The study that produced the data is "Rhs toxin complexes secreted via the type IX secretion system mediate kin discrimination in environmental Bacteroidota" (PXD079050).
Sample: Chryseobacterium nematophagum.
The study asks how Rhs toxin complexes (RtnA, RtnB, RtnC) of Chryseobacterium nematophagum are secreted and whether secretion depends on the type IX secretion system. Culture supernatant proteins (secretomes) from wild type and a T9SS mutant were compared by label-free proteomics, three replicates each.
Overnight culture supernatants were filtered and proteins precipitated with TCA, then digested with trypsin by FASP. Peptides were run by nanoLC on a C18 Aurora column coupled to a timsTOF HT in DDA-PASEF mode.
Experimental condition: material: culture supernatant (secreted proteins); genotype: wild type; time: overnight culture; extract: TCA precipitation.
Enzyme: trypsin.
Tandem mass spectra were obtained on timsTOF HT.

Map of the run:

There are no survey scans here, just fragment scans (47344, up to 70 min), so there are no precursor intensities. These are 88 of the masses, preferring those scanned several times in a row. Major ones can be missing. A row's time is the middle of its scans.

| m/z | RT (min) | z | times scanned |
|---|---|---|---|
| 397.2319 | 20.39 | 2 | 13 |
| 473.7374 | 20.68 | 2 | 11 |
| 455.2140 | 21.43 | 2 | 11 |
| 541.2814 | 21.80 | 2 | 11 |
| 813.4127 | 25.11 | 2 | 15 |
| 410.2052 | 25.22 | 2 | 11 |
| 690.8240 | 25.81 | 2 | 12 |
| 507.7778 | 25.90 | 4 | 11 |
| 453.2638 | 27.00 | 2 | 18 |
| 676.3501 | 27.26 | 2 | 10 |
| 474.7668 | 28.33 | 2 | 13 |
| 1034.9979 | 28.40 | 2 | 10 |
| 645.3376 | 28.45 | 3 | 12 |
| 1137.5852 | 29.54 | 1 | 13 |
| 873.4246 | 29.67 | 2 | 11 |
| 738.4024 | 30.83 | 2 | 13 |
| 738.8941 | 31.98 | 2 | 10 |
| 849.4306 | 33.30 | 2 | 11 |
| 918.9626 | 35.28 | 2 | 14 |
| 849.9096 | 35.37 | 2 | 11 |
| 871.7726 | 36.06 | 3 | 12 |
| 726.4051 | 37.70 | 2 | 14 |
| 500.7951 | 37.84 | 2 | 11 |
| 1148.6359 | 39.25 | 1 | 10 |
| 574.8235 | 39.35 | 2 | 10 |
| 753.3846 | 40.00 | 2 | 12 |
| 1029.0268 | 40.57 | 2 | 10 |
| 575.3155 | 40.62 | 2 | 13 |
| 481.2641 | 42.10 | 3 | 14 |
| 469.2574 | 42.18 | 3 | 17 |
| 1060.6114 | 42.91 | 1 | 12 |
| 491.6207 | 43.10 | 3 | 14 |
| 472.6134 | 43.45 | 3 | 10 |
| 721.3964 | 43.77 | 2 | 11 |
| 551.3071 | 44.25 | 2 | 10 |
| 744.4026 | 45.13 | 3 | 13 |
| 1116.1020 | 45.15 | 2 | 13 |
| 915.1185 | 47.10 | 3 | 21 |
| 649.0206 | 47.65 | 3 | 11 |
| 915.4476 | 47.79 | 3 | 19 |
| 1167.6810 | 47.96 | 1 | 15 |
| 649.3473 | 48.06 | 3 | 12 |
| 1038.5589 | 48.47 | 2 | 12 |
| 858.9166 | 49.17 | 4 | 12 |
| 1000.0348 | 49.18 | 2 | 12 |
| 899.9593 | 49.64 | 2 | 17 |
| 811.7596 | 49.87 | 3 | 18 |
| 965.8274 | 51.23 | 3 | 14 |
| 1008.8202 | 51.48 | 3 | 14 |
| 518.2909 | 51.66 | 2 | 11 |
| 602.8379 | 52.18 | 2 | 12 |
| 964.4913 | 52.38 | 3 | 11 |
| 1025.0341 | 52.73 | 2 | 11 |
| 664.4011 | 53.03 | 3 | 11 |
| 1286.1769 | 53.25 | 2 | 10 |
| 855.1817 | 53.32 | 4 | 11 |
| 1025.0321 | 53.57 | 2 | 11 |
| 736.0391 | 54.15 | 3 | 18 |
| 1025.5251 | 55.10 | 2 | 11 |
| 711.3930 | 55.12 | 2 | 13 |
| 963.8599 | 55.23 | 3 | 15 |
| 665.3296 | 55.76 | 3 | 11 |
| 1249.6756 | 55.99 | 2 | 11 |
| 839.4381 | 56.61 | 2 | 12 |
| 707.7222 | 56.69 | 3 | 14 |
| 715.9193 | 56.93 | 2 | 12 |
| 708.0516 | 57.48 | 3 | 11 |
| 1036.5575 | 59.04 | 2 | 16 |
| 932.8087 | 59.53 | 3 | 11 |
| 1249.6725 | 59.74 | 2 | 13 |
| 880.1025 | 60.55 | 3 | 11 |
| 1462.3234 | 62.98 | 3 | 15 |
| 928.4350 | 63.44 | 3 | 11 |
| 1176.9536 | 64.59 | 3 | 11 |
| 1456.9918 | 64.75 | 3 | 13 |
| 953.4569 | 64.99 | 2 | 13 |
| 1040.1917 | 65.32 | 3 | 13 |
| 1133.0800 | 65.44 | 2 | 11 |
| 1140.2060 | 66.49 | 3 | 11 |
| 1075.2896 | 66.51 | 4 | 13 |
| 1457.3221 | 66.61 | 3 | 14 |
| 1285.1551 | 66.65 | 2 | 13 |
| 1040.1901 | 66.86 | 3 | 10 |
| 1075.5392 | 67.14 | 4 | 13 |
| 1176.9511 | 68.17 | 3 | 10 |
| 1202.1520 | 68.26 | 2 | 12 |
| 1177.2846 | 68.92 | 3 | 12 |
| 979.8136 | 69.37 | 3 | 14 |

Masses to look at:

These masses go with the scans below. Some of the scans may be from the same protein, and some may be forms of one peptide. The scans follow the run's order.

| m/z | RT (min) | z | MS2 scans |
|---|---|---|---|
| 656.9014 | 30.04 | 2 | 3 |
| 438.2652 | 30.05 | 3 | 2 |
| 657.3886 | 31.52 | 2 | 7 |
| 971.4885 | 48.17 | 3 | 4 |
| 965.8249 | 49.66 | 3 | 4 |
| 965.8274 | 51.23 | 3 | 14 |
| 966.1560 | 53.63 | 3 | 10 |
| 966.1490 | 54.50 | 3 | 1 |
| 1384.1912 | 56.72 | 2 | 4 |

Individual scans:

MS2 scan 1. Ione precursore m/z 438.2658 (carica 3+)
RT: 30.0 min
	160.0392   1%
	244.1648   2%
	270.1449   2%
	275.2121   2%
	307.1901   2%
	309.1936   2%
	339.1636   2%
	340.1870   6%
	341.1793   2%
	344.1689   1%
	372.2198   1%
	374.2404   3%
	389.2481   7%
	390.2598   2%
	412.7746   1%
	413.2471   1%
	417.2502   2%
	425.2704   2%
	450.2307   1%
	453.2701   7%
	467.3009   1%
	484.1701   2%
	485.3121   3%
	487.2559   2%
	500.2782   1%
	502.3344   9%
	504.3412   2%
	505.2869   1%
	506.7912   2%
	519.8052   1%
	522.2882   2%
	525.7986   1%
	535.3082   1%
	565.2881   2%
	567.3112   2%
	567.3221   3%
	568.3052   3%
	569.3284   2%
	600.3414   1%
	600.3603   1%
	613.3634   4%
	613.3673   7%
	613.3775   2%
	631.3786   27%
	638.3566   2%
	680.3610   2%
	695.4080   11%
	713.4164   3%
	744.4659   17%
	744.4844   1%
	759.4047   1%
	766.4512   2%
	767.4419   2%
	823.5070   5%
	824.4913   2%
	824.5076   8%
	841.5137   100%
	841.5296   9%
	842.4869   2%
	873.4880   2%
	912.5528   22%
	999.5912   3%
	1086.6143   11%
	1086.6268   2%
Annotation: 275.21 [y2 +KK], 389.25 [y3 +N], 502.33 [y4 +I], 631.38 [y5 +E], 744.47 [y6 +L], 841.51 [y7 +P], 912.55 [y8 +A], 999.59 [y9 +S], 1086.61 [y10 +S], 600.36 [y11(2+) +I], 569.33 [b6], 372.22 [y3-NH3], 485.31 [y4-NH3], 613.37 [y5-H2O], 307.19 [y5-H2O(2+)], 823.51 [y7-H2O], 824.49 [y7-NH3], 535.31 [y10-NH3(2+)], 340.19 [internal PLE], 453.27 [internal PLEI], 567.31 [internal PLEIN], 695.41 [internal PLEINK]
Candidates:
1. LISSAPLEINKK, probability 99%

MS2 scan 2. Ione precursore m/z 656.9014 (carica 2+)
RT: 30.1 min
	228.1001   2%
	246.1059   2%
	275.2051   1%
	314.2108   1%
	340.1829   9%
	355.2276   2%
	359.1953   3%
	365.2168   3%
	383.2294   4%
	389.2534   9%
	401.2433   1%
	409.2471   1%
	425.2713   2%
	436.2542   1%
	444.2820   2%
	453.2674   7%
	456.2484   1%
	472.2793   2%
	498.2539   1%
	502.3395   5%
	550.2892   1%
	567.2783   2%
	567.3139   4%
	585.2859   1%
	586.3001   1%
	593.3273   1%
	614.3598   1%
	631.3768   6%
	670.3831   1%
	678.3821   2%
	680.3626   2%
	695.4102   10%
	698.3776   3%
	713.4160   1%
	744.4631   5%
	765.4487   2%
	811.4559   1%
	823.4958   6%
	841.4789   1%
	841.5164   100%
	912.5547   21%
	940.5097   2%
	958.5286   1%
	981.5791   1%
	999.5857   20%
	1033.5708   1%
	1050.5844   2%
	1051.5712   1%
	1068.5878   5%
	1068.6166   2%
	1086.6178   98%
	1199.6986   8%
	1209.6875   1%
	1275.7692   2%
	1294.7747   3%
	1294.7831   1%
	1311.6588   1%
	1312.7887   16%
Same neutral mass as scan 1, at another charge and at about the same time. The peaks in common include scan 1's y3, y4, y5, y6, y7, y8, y9 and y10.
Annotation: 275.21 [y2 +KK], 389.25 [y3 +N], 502.34 [y4 +I], 631.38 [y5 +E], 744.46 [y6 +L], 841.52 [y7 +P], 912.55 [y8 +A], 999.59 [y9 +S], 1086.62 [y10 +S], 1199.70 [y11 +I], 314.21 [b3 +LIS], 401.24 [b4 +S], 472.28 [b5 +A], 811.46 [b8 +PLE], 614.36 [y5-NH3], 823.50 [y7-H2O], 981.58 [y9-H2O], 1068.62 [y10-H2O], 383.23 [b4-H2O], 444.28 [a5], 1312.79 [prec], 359.20 [internal ISSA], 567.31 [internal PLEIN], 695.41 [internal PLEINK]
Candidates:
1. LISSAPLEINKK, probability 99%

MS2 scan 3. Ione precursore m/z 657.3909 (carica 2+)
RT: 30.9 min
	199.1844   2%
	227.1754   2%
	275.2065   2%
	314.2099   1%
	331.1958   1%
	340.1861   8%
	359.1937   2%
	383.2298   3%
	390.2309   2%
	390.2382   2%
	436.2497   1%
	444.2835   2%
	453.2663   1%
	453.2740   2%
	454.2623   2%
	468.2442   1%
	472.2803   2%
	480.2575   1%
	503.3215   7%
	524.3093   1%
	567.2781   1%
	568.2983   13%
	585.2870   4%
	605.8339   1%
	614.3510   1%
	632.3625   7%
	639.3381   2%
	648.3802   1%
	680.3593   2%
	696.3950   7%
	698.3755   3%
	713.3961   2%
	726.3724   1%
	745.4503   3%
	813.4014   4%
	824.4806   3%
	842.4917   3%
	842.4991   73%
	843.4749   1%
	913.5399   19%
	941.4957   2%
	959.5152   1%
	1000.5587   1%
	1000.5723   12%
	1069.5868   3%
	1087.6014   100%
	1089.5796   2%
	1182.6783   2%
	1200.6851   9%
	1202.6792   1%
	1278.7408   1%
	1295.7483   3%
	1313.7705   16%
Compared with scan 2, the neutral mass is about 0.98 Da heavier. Shared peaks include that scan's b3, b5 and y2. Shifted by that mass: that scan's y3 to 390.24, y4 to 503.32, y5 to 632.36, y6 to 745.45, y7 to 842.50.
Annotation: 275.21 [y2 +KK], 390.24 [y3 +N(deam)], 503.32 [y4 +I], 632.36 [y5 +E], 745.45 [y6 +L], 842.50 [y7 +P], 913.54 [y8 +A], 1000.57 [y9 +S], 1087.60 [y10 +S], 1200.69 [y11 +I], 227.18 [b2 +LI], 314.21 [b3 +S], 472.28 [b5 +SA], 614.35 [y5-H2O], 824.48 [y7-H2O], 1069.59 [y10-H2O], 1182.68 [y11-H2O], 383.23 [b4-H2O], 454.26 [b5-H2O], 199.18 [a2], 444.28 [a5], 648.38 [prec-H2O(2+)], 1313.77 [prec], 340.19 [internal PLE], 359.19 [internal ISSA], 453.27 [internal PLEI], 568.30 [internal PLEIN(deam)], 696.40 [internal PLEIN(deam)K]
Candidates:
1. LISSAPLEIN(deam)KK, probability 95%

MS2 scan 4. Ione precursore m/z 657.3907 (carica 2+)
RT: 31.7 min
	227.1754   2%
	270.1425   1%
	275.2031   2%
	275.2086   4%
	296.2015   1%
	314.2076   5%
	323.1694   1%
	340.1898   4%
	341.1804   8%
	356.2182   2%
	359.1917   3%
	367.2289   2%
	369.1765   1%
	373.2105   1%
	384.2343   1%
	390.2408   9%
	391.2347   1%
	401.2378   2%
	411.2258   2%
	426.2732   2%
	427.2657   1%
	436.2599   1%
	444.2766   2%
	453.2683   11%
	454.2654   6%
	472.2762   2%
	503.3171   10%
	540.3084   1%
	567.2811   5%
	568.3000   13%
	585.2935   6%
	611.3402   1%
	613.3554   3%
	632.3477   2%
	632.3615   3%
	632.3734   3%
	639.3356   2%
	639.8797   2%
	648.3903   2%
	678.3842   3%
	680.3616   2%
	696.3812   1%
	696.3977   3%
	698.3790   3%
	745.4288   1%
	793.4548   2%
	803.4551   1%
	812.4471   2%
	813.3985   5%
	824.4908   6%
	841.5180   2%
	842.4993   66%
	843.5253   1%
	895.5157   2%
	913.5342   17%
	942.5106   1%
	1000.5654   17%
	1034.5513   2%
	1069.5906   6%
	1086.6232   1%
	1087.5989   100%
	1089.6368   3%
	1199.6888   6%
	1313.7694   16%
The same precursor as scan 3. Recurring here: scan 3's b5, y2, y4, y5, y7, y8, y9 and y10.
Annotation: 275.21 [y2 +KK], 503.32 [y4 +IN(deam)], 632.36 [y5 +E], 842.50 [y7 +PL], 913.53 [y8 +A], 1000.57 [y9 +S], 1087.60 [y10 +S], 227.18 [b2 +LI], 314.21 [b3 +S], 401.24 [b4 +S], 472.28 [b5 +A], 373.21 [y3-NH3], 824.49 [y7-H2O], 1069.59 [y10-H2O], 454.27 [b5-H2O], 1313.77 [prec], 356.22 [internal LEI], 359.19 [internal ISSA], 411.23 [internal APLE], 453.27 [internal PLEI], 568.30 [internal PLEIN(deam)]
Candidates:
1. LISSAPLEIN(deam)KK, probability 90%

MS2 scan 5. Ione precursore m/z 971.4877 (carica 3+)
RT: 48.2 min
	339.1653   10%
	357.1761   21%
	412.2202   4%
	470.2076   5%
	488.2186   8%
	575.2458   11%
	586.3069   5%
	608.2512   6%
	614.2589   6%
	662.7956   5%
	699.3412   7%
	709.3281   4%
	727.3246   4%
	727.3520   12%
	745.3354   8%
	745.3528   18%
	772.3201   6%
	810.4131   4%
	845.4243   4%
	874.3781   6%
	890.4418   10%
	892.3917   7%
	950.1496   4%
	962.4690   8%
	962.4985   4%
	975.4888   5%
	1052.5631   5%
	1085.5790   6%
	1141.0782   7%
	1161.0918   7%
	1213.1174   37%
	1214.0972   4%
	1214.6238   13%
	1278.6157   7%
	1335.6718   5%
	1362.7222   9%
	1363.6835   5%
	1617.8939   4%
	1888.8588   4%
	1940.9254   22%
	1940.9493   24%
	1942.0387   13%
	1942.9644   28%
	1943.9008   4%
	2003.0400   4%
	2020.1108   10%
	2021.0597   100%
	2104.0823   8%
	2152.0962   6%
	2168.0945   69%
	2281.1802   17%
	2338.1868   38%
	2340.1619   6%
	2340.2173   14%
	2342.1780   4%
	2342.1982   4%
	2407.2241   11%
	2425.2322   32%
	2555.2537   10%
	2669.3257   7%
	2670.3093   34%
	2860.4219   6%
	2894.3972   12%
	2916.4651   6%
Annotation: 1362.72 [y12], 962.50 [y17(2+)], 2021.06 [y18 +P], 2168.09 [y19 +M(ox)], 2281.18 [y20 +I], 1141.08 [y20(2+)], 2338.19 [y21 +G], 2425.23 [y22 +S], 1213.12 [y22(2+)], 2670.31 [y24 +NM], 1335.67 [y24(2+)], 357.18 [b3 +EIN], 488.22 [b4 +M], 575.25 [b5 +S], 745.35 [b7 +GI], 892.39 [b8 +M(ox)], 2003.04 [y18-H2O], 2104.08 [y19-CH4SO], 1161.09 [y21-NH3(2+)], 2407.22 [y22-H2O], 339.17 [b3-H2O], 470.21 [b4-H2O], 614.26 [b6-H2O], 727.35 [b7-H2O], 874.38 [b8-H2O], 950.15 [prec-CH4SO(3+)]
Candidates:
1. EINMSGIM(ox)PGN(deam)YIISVETQTQTVNKK, probability 55%
2. EINMSGIM(ox)PGNYIISVETQ(deam)TQTVNKK, probability 10%
3. EINMSGIM(ox)PGNYIISVETQTQ(deam)TVNKK, probability 10%
4. EINMSGIM(ox)PGNYIISVETQTQTVN(deam)KK, probability 10%
5. none of these, probability 15%
Positional isomers that this scan does not fully resolve.

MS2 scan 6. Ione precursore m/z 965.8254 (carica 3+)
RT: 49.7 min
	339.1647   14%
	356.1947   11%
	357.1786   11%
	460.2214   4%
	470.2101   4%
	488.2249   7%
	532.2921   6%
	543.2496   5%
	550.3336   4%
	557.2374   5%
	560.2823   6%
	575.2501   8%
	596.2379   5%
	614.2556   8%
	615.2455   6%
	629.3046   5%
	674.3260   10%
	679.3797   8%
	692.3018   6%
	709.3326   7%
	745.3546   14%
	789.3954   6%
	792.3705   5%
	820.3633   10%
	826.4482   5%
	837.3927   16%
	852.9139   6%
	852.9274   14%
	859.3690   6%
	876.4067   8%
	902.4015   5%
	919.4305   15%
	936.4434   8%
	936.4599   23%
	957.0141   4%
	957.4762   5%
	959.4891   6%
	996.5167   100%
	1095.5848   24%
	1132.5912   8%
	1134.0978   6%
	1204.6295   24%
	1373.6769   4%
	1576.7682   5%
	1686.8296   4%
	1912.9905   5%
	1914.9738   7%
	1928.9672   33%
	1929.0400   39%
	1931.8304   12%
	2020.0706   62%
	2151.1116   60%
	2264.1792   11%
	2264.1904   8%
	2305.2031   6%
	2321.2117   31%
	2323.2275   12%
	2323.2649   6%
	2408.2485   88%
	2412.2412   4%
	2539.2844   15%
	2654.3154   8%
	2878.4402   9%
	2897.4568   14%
Annotation: 2020.07 [y18], 2151.11 [y19 +M], 2264.19 [y20 +I], 1132.59 [y20(2+)], 2321.21 [y21 +G], 2408.25 [y22 +S], 1204.63 [y22(2+)], 2539.28 [y23 +M], 357.18 [b3 +EIN], 575.25 [b5 +MS], 745.35 [b7 +GI], 339.16 [b3-H2O], 470.21 [b4-H2O], 557.24 [b5-H2O], 614.26 [b6-H2O], 615.25 [b6-NH3], 859.37 [b8-NH3]
Candidates:
1. EINMSGIMPGNYIISVETQTQTVNKK, probability 60%
2. none of these, probability 40%

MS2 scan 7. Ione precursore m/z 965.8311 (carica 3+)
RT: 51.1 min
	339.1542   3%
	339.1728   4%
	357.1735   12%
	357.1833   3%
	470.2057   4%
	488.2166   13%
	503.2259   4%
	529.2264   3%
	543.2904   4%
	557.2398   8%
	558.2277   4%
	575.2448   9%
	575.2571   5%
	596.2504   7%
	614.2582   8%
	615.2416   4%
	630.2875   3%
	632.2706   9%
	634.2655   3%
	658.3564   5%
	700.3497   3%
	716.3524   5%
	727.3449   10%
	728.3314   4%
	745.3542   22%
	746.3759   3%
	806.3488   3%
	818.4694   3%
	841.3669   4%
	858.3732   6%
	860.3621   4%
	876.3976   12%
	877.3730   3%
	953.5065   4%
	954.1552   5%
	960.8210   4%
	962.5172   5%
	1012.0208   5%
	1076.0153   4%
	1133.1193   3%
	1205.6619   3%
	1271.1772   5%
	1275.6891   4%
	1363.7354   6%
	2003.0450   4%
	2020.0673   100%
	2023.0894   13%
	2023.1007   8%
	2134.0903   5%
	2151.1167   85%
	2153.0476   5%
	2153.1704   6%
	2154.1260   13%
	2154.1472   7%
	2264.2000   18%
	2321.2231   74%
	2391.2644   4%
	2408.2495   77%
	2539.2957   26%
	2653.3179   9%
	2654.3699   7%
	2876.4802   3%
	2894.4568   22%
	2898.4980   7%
Annotation: 818.47 [y7], 1275.69 [y11], 2020.07 [y18], 2151.12 [y19 +M], 2264.20 [y20 +I], 2321.22 [y21 +G], 2408.25 [y22 +S], 2539.30 [y23 +M], 2653.32 [y24 +N], 357.17 [b3 +EIN], 488.22 [b4 +M], 575.24 [b5 +S], 632.27 [b6 +G], 745.35 [b7 +I], 876.40 [b8 +M], 953.51 [y17-NH3(2+)], 2003.05 [y18-NH3], 2134.09 [y19-NH3], 2391.26 [y22-NH3], 339.17 [b3-H2O], 470.21 [b4-H2O], 557.24 [b5-H2O], 558.23 [b5-NH3], 614.26 [b6-H2O], 615.24 [b6-NH3], 727.34 [b7-H2O], 728.33 [b7-NH3], 858.37 [b8-H2O], 658.36 [internal PGNYII]
Candidates:
1. EINMSGIMPGNYIISVETQTQTVNKK, probability 90%

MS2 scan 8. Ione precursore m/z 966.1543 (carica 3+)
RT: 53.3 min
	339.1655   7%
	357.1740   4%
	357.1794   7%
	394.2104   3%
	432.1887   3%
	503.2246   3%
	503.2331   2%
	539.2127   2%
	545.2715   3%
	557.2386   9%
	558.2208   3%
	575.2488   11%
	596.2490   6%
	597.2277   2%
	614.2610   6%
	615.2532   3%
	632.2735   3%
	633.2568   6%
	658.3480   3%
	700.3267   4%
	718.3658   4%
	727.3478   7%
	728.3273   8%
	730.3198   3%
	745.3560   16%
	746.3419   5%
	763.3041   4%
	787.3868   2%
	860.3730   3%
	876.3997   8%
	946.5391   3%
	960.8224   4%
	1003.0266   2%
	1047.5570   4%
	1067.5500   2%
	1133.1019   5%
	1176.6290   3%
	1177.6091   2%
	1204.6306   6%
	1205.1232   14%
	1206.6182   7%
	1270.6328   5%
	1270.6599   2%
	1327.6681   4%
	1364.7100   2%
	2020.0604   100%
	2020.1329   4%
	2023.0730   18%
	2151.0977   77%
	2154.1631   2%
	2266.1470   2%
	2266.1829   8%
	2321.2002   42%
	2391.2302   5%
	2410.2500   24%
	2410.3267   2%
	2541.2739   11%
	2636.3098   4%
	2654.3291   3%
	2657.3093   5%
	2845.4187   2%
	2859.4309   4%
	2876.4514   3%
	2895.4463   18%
Compared with scan 7, the neutral mass is about 0.97 Da heavier. Recurring here: that scan's b3, b5, b6, b7 and b8. Moved by the same mass: that scan's y24 to 2654.33.
Annotation: 946.54 [y8], 1176.63 [y10 +ET], 1133.10 [y20(2+)], 1205.12 [y22(2+) +SG], 1270.63 [y23(2+) +M], 2654.33 [y24 +N], 1327.67 [y24(2+)], 357.18 [b3 +EIN], 575.25 [b5 +MS], 632.27 [b6 +G], 745.36 [b7 +I], 876.40 [b8 +M], 1067.55 [y19-H2O(2+)], 2391.23 [y22-H2O], 2636.31 [y24-H2O], 339.17 [b3-H2O], 557.24 [b5-H2O], 558.22 [b5-NH3], 614.26 [b6-H2O], 615.25 [b6-NH3], 727.35 [b7-H2O], 728.33 [b7-NH3]
Candidates:
1. EINMSGIMPGN(deam)YIISVETQTQTVNKK, probability 60%
2. EINMSGIMPGNYIISVETQTQ(deam)TVNKK, probability 5%
3. EINMSGIMPGNYIISVETQ(deam)TQTVNKK, probability 5%
4. none of these, probability 30%
Positional isomers that this scan does not fully resolve.

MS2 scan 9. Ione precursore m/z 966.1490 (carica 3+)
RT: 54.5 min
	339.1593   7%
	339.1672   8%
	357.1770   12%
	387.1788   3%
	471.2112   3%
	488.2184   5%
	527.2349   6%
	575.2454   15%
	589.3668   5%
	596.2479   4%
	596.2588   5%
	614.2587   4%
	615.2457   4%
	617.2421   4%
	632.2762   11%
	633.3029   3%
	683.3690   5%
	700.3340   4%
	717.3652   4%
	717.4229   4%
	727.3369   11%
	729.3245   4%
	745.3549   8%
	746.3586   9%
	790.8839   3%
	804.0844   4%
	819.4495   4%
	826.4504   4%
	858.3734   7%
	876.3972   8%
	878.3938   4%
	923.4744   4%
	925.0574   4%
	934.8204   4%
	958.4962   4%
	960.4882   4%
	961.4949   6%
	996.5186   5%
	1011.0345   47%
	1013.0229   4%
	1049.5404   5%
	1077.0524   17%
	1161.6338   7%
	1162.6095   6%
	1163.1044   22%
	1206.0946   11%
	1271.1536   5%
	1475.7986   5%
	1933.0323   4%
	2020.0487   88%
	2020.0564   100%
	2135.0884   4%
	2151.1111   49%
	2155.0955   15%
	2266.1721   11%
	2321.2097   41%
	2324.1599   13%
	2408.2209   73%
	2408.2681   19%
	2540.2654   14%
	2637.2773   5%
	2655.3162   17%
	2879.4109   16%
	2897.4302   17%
Annotation: 589.37 [y5], 717.42 [y6 +Q], 1475.80 [y13], 2020.06 [y18], 2151.11 [y19 +M], 2321.21 [y21 +GI], 2408.27 [y22 +S], 357.18 [b3 +EIN], 488.22 [b4 +M], 575.25 [b5 +S], 632.28 [b6 +G], 745.35 [b7 +I], 876.40 [b8 +M], 339.17 [b3-H2O], 614.26 [b6-H2O], 615.25 [b6-NH3], 727.34 [b7-H2O], 858.37 [b8-H2O], 717.37 [a7], 746.36 [b7 M+1]
Candidates:
1. EINMSGIMPGNYIISVETQTQTVNKK via the M+1 peak, probability 55%
2. EINMSGIMPGN(deam)YIISVETQTQTVNKK, probability 30%
3. none of these, probability 15%

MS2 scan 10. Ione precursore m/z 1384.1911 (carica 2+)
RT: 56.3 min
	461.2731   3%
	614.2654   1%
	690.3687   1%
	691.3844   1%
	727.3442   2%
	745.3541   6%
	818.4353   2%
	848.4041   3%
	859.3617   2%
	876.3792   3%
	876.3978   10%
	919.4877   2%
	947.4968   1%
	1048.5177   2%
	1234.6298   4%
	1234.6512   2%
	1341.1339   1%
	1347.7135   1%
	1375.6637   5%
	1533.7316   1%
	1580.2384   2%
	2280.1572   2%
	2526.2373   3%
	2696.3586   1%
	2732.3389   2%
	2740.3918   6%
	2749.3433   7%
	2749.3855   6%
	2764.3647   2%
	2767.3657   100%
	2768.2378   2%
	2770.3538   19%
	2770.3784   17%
Against scan 7, this peptide measures about 128.10 Da lighter. Recurring here: that scan's b7 and b8. Shifted by that mass: scan 7's y7 to 690.37 (y6 here), y22 to 2280.16 (y21 here).
Annotation: 461.27 [y4], 690.37 [y6 +TQ], 818.44 [y7 +Q], 919.49 [y8 +T], 1048.52 [y9 +E], 1234.63 [y11 +SV], 1347.71 [y12 +I], 2280.16 [y21], 745.35 [b7], 876.40 [b8 +M], 1533.73 [b14], 614.27 [b6-H2O], 727.34 [b7-H2O], 859.36 [b8-NH3], 848.40 [a8], 1375.66 [prec-NH3(2+)], 2767.37 [prec]
Candidates:
1. EINMSGIMPGNYIISVETQTQTVNK, probability 90%

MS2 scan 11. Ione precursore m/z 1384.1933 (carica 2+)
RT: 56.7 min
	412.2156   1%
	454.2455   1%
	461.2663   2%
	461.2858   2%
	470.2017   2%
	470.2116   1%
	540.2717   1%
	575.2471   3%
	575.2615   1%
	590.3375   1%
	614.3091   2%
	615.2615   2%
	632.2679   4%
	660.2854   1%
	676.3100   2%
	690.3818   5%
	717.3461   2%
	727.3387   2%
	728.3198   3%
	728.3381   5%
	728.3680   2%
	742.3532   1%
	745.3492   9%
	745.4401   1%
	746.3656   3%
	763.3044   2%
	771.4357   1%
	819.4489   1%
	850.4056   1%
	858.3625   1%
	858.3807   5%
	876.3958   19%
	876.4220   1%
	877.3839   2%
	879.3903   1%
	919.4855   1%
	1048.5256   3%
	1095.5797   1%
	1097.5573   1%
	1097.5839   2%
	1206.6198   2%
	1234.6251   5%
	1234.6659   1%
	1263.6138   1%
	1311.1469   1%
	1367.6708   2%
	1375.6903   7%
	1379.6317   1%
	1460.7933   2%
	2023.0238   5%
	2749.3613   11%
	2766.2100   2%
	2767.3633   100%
The same precursor as scan 10 and at about the same time. Recurring here: scan 10's b7, b8, y4, y6, y8, y9 and y11.
Annotation: 461.27 [y4], 690.38 [y6 +TQ], 919.49 [y8 +TQ], 1048.53 [y9 +E], 1234.63 [y11 +SV], 1460.79 [y13 +II], 2023.02 [y18], 575.25 [b5], 632.27 [b6 +G], 745.35 [b7 +I], 876.40 [b8 +M], 1311.15 [y24-NH3(2+)], 470.21 [b4-H2O], 727.34 [b7-H2O], 728.32 [b7-NH3], 858.38 [b8-H2O], 1375.69 [prec-NH3(2+)], 2767.36 [prec]
Candidates:
1. EINMSGIMPGNYIISVETQTQTVNK, probability 90%

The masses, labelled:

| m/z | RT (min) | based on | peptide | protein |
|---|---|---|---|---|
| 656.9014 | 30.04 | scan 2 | LISSAPLEINKK | T9SS C-terminal target domain-containing protein (A0A3M7L6A9) |
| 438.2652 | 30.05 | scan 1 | LISSAPLEINKK | T9SS C-terminal target domain-containing protein (A0A3M7L6A9) |
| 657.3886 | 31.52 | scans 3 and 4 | LISSAPLEIN(deam)KK | T9SS C-terminal target domain-containing protein (A0A3M7L6A9) |
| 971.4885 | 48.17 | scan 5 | EINMSGIM(ox)PGN(deam)YIISVETQTQTVNKK (site uncertain) | T9SS C-terminal target domain-containing protein (A0A3M7L6A9) |
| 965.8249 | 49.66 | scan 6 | EINMSGIMPGNYIISVETQTQTVNKK (uncertain) | T9SS C-terminal target domain-containing protein (A0A3M7L6A9), if the peptide is right |
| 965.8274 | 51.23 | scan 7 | EINMSGIMPGNYIISVETQTQTVNKK | T9SS C-terminal target domain-containing protein (A0A3M7L6A9) |
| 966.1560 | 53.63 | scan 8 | EINMSGIMPGN(deam)YIISVETQTQTVNKK (uncertain) | T9SS C-terminal target domain-containing protein (A0A3M7L6A9), if the peptide is right |
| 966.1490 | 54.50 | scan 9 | EINMSGIMPGNYIISVETQTQTVNKK via the M+1 peak (modification uncertain) | T9SS C-terminal target domain-containing protein (A0A3M7L6A9) |
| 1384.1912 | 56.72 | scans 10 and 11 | EINMSGIMPGNYIISVETQTQTVNK | T9SS C-terminal target domain-containing protein (A0A3M7L6A9) |

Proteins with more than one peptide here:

- Scans 1, 2, 3, 4, 5, 7, 9, 10 and 11: 3 peptides of T9SS C-terminal target domain-containing protein (D1632_17680, A0A3M7L6A9). These scans cover residues 239-276 of its 280 residues. Scans 6 and 8 may belong here too.